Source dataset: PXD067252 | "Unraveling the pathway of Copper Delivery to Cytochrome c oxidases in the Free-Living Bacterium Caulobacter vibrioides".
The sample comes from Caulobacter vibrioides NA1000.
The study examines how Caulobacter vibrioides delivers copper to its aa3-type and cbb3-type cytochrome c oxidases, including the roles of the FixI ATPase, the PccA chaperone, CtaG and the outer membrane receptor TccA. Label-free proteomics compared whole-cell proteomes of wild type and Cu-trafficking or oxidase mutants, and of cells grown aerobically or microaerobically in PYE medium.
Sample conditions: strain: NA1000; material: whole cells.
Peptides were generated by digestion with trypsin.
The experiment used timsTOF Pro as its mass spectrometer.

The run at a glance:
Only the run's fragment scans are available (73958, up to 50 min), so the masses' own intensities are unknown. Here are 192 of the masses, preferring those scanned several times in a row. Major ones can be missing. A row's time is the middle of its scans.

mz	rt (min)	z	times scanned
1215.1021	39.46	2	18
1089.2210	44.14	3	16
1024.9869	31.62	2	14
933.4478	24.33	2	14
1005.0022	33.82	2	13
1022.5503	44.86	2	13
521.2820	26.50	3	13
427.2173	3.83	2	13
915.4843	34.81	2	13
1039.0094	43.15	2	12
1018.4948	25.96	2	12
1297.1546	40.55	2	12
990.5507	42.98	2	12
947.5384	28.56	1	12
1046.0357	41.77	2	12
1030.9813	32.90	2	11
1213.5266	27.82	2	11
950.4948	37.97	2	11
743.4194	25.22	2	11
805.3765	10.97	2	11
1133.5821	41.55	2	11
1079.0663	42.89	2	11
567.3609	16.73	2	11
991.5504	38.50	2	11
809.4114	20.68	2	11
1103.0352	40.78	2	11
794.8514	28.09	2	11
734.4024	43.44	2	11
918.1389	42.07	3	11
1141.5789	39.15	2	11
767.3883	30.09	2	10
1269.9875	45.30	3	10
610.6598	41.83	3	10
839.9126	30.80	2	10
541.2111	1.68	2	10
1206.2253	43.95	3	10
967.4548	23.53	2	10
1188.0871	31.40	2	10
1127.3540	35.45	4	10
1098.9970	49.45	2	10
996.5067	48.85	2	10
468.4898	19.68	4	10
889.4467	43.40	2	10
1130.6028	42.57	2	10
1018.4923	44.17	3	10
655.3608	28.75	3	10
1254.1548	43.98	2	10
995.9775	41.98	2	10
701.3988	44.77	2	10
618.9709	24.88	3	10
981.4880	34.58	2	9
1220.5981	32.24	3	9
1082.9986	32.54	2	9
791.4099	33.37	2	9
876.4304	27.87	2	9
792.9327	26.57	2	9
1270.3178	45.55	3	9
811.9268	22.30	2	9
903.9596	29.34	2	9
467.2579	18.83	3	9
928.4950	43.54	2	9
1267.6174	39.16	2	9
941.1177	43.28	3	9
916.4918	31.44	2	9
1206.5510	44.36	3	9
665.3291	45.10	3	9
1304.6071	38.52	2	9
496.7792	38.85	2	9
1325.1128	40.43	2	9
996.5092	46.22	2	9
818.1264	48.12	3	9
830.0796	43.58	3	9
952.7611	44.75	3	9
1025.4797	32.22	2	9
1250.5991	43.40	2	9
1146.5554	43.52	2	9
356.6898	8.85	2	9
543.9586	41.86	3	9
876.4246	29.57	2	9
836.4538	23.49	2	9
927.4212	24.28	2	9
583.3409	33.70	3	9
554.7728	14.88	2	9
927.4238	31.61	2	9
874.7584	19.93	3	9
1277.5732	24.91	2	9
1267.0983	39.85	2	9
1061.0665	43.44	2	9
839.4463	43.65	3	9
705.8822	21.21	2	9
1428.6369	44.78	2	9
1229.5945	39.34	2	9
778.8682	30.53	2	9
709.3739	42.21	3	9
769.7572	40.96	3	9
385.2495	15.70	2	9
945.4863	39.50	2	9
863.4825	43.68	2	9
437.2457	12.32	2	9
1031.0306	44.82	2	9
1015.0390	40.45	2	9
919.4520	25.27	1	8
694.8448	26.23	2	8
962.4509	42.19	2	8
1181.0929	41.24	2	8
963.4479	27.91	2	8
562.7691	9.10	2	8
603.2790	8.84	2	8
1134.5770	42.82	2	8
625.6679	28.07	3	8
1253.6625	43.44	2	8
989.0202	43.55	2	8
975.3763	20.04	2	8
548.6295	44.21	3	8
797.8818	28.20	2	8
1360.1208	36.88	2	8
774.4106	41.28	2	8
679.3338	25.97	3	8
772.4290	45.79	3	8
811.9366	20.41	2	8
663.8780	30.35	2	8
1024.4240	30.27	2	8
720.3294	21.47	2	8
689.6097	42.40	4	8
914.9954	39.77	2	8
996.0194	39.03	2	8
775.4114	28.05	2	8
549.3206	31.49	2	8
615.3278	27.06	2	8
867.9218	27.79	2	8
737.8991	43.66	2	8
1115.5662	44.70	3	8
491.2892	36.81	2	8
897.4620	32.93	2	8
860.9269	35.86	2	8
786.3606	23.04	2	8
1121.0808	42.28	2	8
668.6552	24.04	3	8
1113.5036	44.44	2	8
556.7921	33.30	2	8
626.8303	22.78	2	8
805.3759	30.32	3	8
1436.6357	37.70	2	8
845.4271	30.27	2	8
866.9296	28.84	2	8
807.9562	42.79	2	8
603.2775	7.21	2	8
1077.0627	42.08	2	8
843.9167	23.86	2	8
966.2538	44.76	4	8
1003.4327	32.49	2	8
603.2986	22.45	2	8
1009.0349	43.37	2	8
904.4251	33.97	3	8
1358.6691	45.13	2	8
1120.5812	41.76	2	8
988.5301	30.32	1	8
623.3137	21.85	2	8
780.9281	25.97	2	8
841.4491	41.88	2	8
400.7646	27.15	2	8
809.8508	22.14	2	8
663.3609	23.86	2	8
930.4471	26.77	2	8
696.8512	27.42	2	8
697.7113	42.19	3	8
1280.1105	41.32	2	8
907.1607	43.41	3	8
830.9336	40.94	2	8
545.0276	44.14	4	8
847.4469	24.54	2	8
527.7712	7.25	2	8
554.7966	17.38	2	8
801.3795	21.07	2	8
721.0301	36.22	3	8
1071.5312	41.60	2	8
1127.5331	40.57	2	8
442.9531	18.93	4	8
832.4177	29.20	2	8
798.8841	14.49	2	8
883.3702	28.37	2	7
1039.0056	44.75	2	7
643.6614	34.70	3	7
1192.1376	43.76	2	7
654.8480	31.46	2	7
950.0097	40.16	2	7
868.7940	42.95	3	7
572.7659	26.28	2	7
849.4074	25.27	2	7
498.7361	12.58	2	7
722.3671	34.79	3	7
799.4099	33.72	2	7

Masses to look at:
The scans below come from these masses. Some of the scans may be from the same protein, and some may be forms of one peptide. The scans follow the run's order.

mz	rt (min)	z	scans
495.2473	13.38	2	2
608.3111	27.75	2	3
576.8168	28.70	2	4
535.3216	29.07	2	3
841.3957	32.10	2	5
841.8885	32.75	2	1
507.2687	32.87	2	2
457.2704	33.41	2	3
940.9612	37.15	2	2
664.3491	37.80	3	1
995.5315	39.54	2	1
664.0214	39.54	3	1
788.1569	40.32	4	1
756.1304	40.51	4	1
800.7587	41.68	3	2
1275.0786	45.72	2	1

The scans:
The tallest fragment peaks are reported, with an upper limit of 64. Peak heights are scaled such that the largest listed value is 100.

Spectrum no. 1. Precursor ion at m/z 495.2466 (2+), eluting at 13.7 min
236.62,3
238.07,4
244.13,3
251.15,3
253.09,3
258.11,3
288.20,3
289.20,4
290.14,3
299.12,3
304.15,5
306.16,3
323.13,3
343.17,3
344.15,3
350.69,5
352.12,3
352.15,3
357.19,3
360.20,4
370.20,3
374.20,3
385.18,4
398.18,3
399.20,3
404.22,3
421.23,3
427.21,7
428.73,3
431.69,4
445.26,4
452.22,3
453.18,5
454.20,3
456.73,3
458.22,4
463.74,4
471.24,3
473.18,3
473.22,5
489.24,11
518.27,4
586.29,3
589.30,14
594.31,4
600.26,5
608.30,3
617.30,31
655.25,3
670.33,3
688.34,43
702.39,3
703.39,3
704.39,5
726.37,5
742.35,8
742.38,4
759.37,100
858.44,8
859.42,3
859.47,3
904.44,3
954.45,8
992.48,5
Peptide: MVAAQENAR (0.99)
Source protein: Energy-dependent translational throttle protein EttA (ettA, A0A0H3CA59)
Ions assigned: [(258.11, "internal QE"), (343.17, "y3-NH3"), (360.20, "y3"), (489.24, "y4"), (617.30, "y5"), (670.33, "y6-H2O"), (688.34, "y6"), (742.35, "y7-NH3"), (759.37, "y7"), (858.44, "y8")]

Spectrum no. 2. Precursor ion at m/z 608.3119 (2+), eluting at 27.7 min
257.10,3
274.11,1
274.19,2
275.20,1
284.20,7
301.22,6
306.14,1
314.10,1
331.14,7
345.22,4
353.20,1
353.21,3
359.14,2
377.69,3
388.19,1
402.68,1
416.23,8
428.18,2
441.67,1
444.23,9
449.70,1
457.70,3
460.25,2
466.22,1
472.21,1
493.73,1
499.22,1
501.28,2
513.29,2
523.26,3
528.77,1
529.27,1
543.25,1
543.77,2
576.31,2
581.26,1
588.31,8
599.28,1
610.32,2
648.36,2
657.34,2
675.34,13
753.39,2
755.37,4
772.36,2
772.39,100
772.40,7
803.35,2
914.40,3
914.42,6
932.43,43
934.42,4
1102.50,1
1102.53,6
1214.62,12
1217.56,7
Peptide: LGLC(cam)PSQDAVR (0.99)
Source protein: 3-dehydroquinate synthase (aroB, B8H332)
Ions assigned: [(274.19, "y2"), (284.20, "b3"), (331.14, "internal GLC(cam)"), (345.22, "y3"), (377.69, "y7-H2O(2+)"), (416.23, "a4"), (444.23, "b4"), (457.70, "y8-H2O(2+)"), (460.25, "y4"), (523.26, "y9(2+)"), (543.25, "y10-NH3(2+)"), (588.31, "y5"), (675.34, "y6"), (755.37, "y7-NH3"), (772.39, "y7"), (914.42, "y8-H2O"), (932.43, "y8"), (1102.53, "y10")]

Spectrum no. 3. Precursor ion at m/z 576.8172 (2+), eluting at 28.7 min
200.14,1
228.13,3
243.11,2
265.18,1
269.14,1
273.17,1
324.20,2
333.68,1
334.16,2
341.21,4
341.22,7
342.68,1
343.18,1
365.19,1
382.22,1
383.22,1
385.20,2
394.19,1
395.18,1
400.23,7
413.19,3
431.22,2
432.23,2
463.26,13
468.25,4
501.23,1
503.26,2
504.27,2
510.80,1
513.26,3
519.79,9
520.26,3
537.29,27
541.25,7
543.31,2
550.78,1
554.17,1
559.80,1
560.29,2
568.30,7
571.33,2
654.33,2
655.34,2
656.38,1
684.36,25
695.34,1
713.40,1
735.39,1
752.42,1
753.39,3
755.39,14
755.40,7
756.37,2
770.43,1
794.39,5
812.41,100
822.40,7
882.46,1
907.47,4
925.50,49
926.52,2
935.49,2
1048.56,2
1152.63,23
Peptide: NLIGAFHQPR (0.99)
Source protein: 3-dehydroquinate synthase (aroB, B8H332)
Ions assigned: [(200.14, "a2"), (228.13, "b2"), (341.22, "b3"), (382.22, "y3-H2O"), (400.23, "y3"), (413.19, "internal FHQ"), (432.23, "b8-H2O(2+)"), (463.26, "y8(2+)"), (519.79, "y9(2+)"), (520.26, "y4-NH3"), (537.29, "y4"), (568.30, "prec-NH3(2+)"), (684.36, "y5"), (735.39, "b7-H2O"), (753.39, "b7"), (755.40, "y6"), (812.41, "y7"), (925.50, "y8"), (1152.63, "prec")]

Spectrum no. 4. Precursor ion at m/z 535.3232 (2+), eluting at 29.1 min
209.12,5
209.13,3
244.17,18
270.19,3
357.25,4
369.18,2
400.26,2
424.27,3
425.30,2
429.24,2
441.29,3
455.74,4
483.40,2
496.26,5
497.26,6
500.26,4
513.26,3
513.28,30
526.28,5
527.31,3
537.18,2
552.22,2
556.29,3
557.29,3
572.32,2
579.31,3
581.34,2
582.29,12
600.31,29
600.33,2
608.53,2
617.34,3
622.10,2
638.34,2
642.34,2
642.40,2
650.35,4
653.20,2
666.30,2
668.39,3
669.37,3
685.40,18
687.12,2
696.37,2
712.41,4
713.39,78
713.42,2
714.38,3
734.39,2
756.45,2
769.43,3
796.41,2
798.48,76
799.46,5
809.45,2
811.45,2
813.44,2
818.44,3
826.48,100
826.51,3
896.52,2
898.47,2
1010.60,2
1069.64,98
Peptide: RLGADSLIPK (0.99)
Source protein: Energy-dependent translational throttle protein EttA (ettA, A0A0H3CA59)
Ions assigned: [(244.17, "y2"), (270.19, "b2"), (357.25, "y3"), (429.24, "internal DSLI"), (496.26, "b5-NH3"), (513.28, "b5"), (582.29, "b6-H2O"), (600.31, "b6"), (685.40, "a7"), (696.37, "b7-NH3"), (713.39, "b7"), (798.48, "a8"), (809.45, "b8-NH3"), (826.48, "b8"), (896.52, "y9-NH3"), (1069.64, "prec")]

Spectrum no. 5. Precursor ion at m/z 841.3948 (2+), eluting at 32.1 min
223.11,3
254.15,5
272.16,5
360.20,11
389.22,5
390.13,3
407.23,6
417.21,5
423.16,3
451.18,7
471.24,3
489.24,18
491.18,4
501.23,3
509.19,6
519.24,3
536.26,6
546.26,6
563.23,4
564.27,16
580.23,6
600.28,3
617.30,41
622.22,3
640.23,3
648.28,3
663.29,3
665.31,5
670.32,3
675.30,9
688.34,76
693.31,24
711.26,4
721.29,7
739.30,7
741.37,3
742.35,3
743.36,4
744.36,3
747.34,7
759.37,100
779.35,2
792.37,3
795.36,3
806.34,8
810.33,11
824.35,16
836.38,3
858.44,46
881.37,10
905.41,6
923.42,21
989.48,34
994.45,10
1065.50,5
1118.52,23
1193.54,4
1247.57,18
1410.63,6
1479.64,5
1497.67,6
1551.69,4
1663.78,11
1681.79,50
Relative to scan 1, this peptide measures about 692.30 Da heavier. Recurring here: scan 1's y3, y4, y5, y6, y7 and y8.
Peptide: LASYEEMVAAQENAR (0.99)
Source protein: Energy-dependent translational throttle protein EttA (ettA, A0A0H3CA59)
Ions assigned: [(254.15, "b3-H2O"), (272.16, "b3"), (360.20, "y3"), (390.13, "internal EEM"), (417.21, "b4-H2O"), (451.18, "internal ASYE"), (489.24, "y4"), (509.19, "internal SYEE"), (546.26, "b5-H2O"), (564.27, "b5"), (600.28, "y5-NH3"), (617.30, "y5"), (665.31, "a6"), (675.30, "b6-H2O"), (688.34, "y6"), (693.31, "b6"), (741.37, "y7-H2O"), (742.35, "y7-NH3"), (759.37, "y7"), (806.34, "b7-H2O"), (824.35, "b7"), (858.44, "y8"), (905.41, "b8-H2O"), (923.42, "b8"), (989.48, "y9"), (994.45, "b9"), (1065.50, "b10"), (1118.52, "y10"), (1193.54, "b11"), (1247.57, "y11"), (1410.63, "y12"), (1479.64, "y13-H2O"), (1497.67, "y13"), (1551.69, "y14-NH3"), (1681.79, "prec")]

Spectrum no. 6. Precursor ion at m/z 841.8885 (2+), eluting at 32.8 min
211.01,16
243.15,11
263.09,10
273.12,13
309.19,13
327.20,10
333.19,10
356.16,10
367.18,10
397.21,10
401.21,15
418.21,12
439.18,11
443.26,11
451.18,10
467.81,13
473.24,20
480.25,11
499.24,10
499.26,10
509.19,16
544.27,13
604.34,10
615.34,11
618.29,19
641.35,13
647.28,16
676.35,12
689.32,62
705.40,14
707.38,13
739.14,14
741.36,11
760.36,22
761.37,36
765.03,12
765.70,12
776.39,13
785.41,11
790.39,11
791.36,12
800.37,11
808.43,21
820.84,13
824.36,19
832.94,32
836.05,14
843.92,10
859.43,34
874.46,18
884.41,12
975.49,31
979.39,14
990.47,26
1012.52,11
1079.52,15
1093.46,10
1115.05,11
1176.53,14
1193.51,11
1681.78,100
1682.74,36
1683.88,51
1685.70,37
Peptide: LASYEEMVAAQ(deam)ENAR (0.50); LASYEEMVAAQEN(deam)AR (0.20)
Source protein: Energy-dependent translational throttle protein EttA (ettA, A0A0H3CA59), if the peptide is right
Ions assigned (top candidate): [(618.29, "y5"), (689.32, "y6"), (760.36, "y7"), (824.36, "b7"), (859.43, "y8"), (990.47, "y9"), (1176.53, "b11-H2O")]

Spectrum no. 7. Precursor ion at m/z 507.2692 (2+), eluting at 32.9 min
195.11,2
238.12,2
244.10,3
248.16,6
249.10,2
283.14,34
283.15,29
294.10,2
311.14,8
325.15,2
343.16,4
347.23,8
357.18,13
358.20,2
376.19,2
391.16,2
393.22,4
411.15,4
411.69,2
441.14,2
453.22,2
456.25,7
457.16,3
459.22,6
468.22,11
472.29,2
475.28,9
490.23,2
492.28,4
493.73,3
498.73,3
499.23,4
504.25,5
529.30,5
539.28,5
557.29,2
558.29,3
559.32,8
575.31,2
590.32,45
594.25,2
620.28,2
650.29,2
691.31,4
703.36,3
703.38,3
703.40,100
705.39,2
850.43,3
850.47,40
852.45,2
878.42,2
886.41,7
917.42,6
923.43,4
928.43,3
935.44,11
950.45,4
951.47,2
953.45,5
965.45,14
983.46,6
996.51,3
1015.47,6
Peptide: YFLDQVTK (0.99)
Source protein: Energy-dependent translational throttle protein EttA (ettA, A0A0H3CA59)
Ions assigned: [(244.10, "internal DQ"), (248.16, "y2"), (283.14, "a2"), (311.14, "b2"), (343.16, "internal DQV"), (347.23, "y3"), (357.18, "internal LDQ"), (376.19, "internal FLD"), (475.28, "y4"), (504.25, "internal FLDQ"), (590.32, "y5"), (703.40, "y6"), (850.47, "y7")]

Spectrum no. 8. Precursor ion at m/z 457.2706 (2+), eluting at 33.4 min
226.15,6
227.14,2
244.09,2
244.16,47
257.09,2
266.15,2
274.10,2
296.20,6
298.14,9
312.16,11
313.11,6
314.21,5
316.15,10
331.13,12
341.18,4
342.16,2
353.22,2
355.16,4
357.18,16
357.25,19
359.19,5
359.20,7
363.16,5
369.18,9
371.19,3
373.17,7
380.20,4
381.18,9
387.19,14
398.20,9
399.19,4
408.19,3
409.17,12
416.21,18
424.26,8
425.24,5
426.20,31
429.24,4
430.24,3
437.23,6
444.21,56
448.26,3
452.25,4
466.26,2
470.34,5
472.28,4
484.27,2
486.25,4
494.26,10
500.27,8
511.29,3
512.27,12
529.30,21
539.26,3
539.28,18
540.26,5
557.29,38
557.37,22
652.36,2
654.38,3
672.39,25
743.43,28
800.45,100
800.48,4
Compared with scan 4, this peptide measures about 156.11 Da lighter. Recurring here: that scan's y2 and y3. Moved by the same mass: scan 4's b5 to 357.18 (b4 here), b6 to 444.21 (b5 here), b7 to 557.29 (b6 here).
Peptide: LGADSLIPK (0.99)
Source protein: Energy-dependent translational throttle protein EttA (ettA, A0A0H3CA59)
Ions assigned: [(226.15, "y2-H2O"), (227.14, "y2-NH3"), (244.16, "y2"), (274.10, "internal ADS"), (298.14, "internal DSL-H2O"), (314.21, "internal SLI"), (316.15, "internal DSL"), (331.13, "internal GADS"), (357.18, "b4"), (357.25, "y3"), (387.19, "internal ADSL"), (416.21, "a5"), (426.20, "b5-H2O"), (444.21, "b5"), (448.26, "prec-H2O(2+)"), (470.34, "y4"), (529.30, "a6"), (539.28, "b6-H2O"), (557.29, "b6"), (557.37, "y5"), (652.36, "b7-H2O"), (654.38, "y6-H2O"), (672.39, "y6"), (743.43, "y7"), (800.45, "y8")]

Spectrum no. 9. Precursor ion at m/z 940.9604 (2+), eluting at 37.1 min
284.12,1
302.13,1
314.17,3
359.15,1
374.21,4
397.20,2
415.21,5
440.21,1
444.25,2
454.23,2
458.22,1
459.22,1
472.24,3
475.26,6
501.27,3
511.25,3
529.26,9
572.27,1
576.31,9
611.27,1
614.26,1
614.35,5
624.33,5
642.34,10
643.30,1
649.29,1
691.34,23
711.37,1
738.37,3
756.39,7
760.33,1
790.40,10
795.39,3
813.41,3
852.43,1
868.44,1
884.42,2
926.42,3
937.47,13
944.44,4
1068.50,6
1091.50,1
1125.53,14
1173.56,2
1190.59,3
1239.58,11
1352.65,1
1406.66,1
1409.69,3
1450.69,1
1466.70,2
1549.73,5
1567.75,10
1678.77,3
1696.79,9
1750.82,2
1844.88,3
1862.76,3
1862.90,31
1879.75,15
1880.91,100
Peptide: unknown

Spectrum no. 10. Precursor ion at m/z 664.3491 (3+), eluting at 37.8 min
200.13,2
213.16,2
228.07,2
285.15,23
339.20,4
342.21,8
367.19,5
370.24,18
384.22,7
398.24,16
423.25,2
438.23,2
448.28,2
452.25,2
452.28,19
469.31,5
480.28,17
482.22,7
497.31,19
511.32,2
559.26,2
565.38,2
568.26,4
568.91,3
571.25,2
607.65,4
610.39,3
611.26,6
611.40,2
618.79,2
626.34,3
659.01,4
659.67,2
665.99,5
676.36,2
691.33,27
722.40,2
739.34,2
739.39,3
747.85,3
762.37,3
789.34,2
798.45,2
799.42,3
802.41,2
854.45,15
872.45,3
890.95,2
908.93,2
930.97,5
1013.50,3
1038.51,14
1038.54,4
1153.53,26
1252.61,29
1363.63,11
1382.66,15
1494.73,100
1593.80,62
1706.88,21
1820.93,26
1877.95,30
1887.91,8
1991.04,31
Peptide: LGNLVLEVN(deam)GLEKEYGDK (0.99)
Source protein: Energy-dependent translational throttle protein EttA (ettA, A0A0H3CA59)
Ions assigned: [(213.16, "internal LV"), (285.15, "b3"), (370.24, "a4"), (384.22, "internal GNLV"), (398.24, "b4"), (469.31, "a5"), (480.28, "b5-NH3"), (482.22, "y4"), (497.31, "b5"), (568.26, "y10-H2O(2+)"), (607.65, "y16(3+)"), (610.39, "b6"), (611.26, "y5"), (691.33, "y12(2+)"), (722.40, "b7-NH3"), (739.34, "y13-NH3(2+)"), (930.97, "y17-NH3(2+)"), (1038.51, "y9"), (1153.53, "y10"), (1252.61, "y11"), (1363.63, "y12-H2O"), (1494.73, "y13"), (1593.80, "y14"), (1706.88, "y15"), (1820.93, "y16"), (1877.95, "y17"), (1991.04, "prec")]

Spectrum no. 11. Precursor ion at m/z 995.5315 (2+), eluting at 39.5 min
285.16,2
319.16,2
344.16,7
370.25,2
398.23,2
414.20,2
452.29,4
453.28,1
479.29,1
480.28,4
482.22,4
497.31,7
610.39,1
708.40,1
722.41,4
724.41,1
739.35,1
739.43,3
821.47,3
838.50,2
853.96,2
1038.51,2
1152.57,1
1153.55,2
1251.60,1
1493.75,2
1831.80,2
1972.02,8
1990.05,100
Relative to scan 10, this peptide measures about 0.98 Da lighter. Recurring here: that scan's b3, b4, b5, b6, y4 and y9. Moved by the same mass: scan 10's y10 to 1152.57, y13 to 1493.75.
Peptide: LGNLVLEVNGLEKEYGDK (0.99)
Source protein: Energy-dependent translational throttle protein EttA (ettA, A0A0H3CA59)
Ions assigned: [(285.16, "b3"), (319.16, "y3"), (370.25, "a4"), (398.23, "b4"), (414.20, "internal NGLE"), (479.29, "b5-H2O"), (480.28, "b5-NH3"), (482.22, "y4"), (497.31, "b5"), (610.39, "b6"), (722.41, "b7-NH3"), (739.35, "y6"), (739.43, "b7"), (821.47, "b8-NH3"), (838.50, "b8"), (1038.51, "y9"), (1152.57, "y10"), (1251.60, "y11"), (1493.75, "y13"), (1990.05, "prec")]

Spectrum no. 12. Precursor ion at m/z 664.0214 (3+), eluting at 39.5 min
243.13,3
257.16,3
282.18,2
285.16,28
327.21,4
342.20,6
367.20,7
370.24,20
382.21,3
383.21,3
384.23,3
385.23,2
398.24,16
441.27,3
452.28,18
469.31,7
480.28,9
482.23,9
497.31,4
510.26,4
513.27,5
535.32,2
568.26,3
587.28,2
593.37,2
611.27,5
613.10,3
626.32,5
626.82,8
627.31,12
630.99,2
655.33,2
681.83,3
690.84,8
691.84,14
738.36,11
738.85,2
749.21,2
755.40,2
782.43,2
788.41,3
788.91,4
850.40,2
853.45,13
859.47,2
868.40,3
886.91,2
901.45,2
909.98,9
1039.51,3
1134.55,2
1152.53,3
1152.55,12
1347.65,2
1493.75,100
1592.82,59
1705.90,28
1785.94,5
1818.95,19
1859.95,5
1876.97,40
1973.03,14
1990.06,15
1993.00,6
Same neutral mass as scan 11, at another charge and at about the same time. The peaks in common include that scan's b3, b4, b5, y4, y10 and y13.
Peptide: LGNLVLEVNGLEKEYGDK (0.99)
Source protein: Energy-dependent translational throttle protein EttA (ettA, A0A0H3CA59)
Ions assigned: [(243.13, "internal LE"), (257.16, "a3"), (285.16, "b3"), (327.21, "internal NLV"), (342.20, "internal VLE"), (398.24, "b4"), (441.27, "internal VLEV"), (469.31, "a5"), (480.28, "b5-NH3"), (482.23, "y4"), (497.31, "b5"), (568.26, "y10-NH3(2+)"), (593.37, "b6-NH3"), (611.27, "y5"), (626.32, "y11(2+)"), (681.83, "y12-H2O(2+)"), (690.84, "y12(2+)"), (788.41, "y14-NH3(2+)"), (788.91, "y14-NH3(2+) iso1"), (850.40, "y7-H2O"), (853.45, "y15(2+)"), (868.40, "y7"), (1134.55, "y10-H2O"), (1152.55, "y10"), (1493.75, "y13"), (1592.82, "y14"), (1705.90, "y15"), (1859.95, "y17-NH3"), (1876.97, "y17"), (1990.06, "prec")]

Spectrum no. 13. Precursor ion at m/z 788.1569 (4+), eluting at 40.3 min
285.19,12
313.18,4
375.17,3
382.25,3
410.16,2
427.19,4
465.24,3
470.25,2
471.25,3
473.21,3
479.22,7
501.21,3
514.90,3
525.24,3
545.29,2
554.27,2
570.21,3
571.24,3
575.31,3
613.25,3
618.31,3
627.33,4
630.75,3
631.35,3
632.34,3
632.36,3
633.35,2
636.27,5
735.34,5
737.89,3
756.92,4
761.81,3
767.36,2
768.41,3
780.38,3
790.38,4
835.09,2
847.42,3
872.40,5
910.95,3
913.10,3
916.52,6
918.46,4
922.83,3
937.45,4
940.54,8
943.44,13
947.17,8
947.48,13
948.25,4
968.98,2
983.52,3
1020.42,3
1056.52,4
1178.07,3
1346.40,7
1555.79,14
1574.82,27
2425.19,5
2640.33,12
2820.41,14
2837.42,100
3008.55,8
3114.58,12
Peptide: AAGLPTTLADVRPEPFSADALIAHC(cam)GQDKK (0.90)
Source protein: 3-dehydroquinate synthase (aroB, B8H332)
Ions assigned: [(285.19, "a4"), (313.18, "b4"), (554.27, "y15(3+)"), (575.31, "y5"), (632.36, "b13(2+)"), (735.34, "y6"), (872.40, "y7"), (943.44, "y8"), (1056.52, "y9"), (2425.19, "y22"), (2820.41, "y26-NH3"), (2837.42, "y26")]

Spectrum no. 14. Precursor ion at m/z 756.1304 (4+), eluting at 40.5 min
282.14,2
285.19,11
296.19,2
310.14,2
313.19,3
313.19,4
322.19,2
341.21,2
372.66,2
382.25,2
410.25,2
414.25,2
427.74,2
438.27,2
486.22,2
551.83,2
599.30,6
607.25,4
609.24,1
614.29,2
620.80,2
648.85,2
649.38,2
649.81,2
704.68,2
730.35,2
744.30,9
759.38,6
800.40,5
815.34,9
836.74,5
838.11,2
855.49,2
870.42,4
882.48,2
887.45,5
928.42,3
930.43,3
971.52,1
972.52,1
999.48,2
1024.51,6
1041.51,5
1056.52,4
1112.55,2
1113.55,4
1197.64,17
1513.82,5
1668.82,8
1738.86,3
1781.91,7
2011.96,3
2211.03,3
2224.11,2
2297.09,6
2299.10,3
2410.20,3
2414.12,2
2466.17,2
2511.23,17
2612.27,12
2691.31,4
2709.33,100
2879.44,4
Compared with scan 13, this peptide measures about 128.11 Da lighter. Recurring here: that scan's b4. Shifted by that mass: scan 13's y6 to 607.25 (y5 here), y7 to 744.30 (y6 here), y8 to 815.34 (y7 here), y9 to 928.42 (y8 here), y22 to 2297.09 (y21 here).
Peptide: AAGLPTTLADVRPEPFSADALIAHC(cam)GQDK (0.99)
Source protein: 3-dehydroquinate synthase (aroB, B8H332)
Ions assigned: [(285.19, "a4"), (313.19, "b4"), (322.19, "internal IAH"), (372.66, "y6(2+)"), (599.30, "internal PTTLAD"), (607.25, "y5"), (614.29, "y11(2+)"), (649.81, "y12(2+)"), (744.30, "y6"), (815.34, "y7"), (928.42, "y8"), (1041.51, "y9"), (1112.55, "y10"), (2011.96, "y18"), (2297.09, "y21"), (2410.20, "y22"), (2511.23, "y23"), (2612.27, "y24"), (2691.31, "y25-H2O"), (2709.33, "y25"), (2879.44, "y27")]

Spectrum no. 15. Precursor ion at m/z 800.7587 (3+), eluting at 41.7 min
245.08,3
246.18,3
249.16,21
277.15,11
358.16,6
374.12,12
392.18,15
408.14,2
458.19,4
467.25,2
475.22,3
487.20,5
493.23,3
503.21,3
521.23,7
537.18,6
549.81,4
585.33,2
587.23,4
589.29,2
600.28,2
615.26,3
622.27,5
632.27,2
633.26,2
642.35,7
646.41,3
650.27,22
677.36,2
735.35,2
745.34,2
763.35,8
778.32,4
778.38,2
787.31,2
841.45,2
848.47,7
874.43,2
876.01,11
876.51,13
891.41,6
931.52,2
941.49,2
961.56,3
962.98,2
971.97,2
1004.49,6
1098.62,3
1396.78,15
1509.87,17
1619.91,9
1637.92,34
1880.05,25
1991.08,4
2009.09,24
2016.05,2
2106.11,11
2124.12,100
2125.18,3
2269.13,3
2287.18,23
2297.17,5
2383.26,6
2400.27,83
Peptide: LYDEEIQILNAHISDTSVIVK (0.99)
Ions assigned: [(245.08, "internal DE"), (246.18, "y2"), (249.16, "a2"), (277.15, "b2"), (374.12, "internal DEE"), (392.18, "b3"), (408.14, "internal YDE"), (487.20, "internal DEEI"), (493.23, "a4"), (521.23, "b4"), (537.18, "internal YDEE"), (549.81, "y10(2+)"), (585.33, "y11(2+)"), (622.27, "a5"), (642.35, "y12(2+)"), (646.41, "y6"), (650.27, "b5"), (735.35, "a6"), (745.34, "b6-H2O"), (763.35, "b6"), (848.47, "y8"), (876.01, "y16(2+)"), (891.41, "b7"), (931.52, "y17-H2O(2+)"), (961.56, "y9"), (971.97, "b17(2+)"), (1004.49, "b8"), (1098.62, "y10"), (1396.78, "y13"), (1509.87, "y14"), (1619.91, "y15-H2O"), (1637.92, "y15"), (1880.05, "y17"), (1991.08, "y18-H2O"), (2009.09, "y18"), (2106.11, "y19-H2O"), (2124.12, "y19"), (2287.18, "y20"), (2400.27, "prec")]

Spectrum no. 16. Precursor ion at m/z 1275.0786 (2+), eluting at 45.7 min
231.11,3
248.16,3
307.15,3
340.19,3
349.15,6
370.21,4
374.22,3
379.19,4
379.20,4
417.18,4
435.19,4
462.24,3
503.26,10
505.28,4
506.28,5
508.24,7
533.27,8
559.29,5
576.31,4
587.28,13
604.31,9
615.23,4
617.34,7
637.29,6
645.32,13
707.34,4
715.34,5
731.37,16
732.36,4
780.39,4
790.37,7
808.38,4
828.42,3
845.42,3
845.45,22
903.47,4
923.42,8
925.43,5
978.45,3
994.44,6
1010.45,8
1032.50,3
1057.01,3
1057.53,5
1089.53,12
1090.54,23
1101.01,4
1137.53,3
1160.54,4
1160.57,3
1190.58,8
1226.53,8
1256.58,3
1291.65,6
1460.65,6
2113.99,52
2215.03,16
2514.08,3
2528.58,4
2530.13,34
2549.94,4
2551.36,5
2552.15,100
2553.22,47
Peptide: YNALAAQLGEEYTDELMEEMTK (0.99)
Source protein: Energy-dependent translational throttle protein EttA (ettA, A0A0H3CA59)
Ions assigned: [(248.16, "y2"), (349.15, "b3"), (379.20, "y3"), (462.24, "b4"), (505.28, "a5"), (508.24, "y4"), (533.27, "b5"), (587.28, "b6-NH3"), (604.31, "b6"), (637.29, "y5"), (715.34, "b7-NH3"), (732.36, "b7"), (828.42, "b8-NH3"), (845.45, "b8"), (1010.45, "y8"), (1101.01, "y19(2+)"), (1160.57, "b11"), (1226.53, "y10")]
Further peaks fit a co-eluting peptide: EGFTPLYDAFDTTPFNDIEGAAR, charge 2, m/z 1274.09; its peaks: y4 374.22, b4 435.19, y5 503.26, b6 645.32, y7 731.37, y8 845.42, b8 923.42, y10 1089.53, y11 1190.58

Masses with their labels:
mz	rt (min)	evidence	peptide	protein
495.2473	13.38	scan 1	MVAAQENAR	ettA
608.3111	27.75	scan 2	LGLC(cam)PSQDAVR	aroB
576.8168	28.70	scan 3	NLIGAFHQPR	aroB
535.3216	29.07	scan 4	RLGADSLIPK	ettA
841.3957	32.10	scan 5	LASYEEMVAAQENAR	ettA
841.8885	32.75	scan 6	LASYEEMVAAQ(deam)ENAR (only a guess)	ettA, if the peptide is right
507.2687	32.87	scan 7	YFLDQVTK	ettA
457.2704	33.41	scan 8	LGADSLIPK	ettA
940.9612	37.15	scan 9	no label	-
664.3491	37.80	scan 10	LGNLVLEVN(deam)GLEKEYGDK	ettA
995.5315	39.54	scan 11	LGNLVLEVNGLEKEYGDK	ettA
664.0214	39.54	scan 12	LGNLVLEVNGLEKEYGDK	ettA
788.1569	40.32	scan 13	AAGLPTTLADVRPEPFSADALIAHC(cam)GQDKK	aroB
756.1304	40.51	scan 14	AAGLPTTLADVRPEPFSADALIAHC(cam)GQDK	aroB
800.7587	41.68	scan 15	LYDEEIQILNAHISDTSVIVK	-
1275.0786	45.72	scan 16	YNALAAQLGEEYTDELMEEMTK	ettA

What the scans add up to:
- Scans 1, 4, 5, 7, 8, 10, 11, 12 and 16: 7 peptides of Energy-dependent translational throttle protein EttA (ettA, A0A0H3CA59). These scans cover residues 104-125, 218-225, 289-303, 319-336 and 537-546 of its 555 residues. Scan 6 may belong here too.
- Scans 2, 3, 13 and 14: 4 peptides of 3-dehydroquinate synthase (aroB, B8H332). These scans cover residues 155-164, 286-296 and 303-332 of its 370 residues.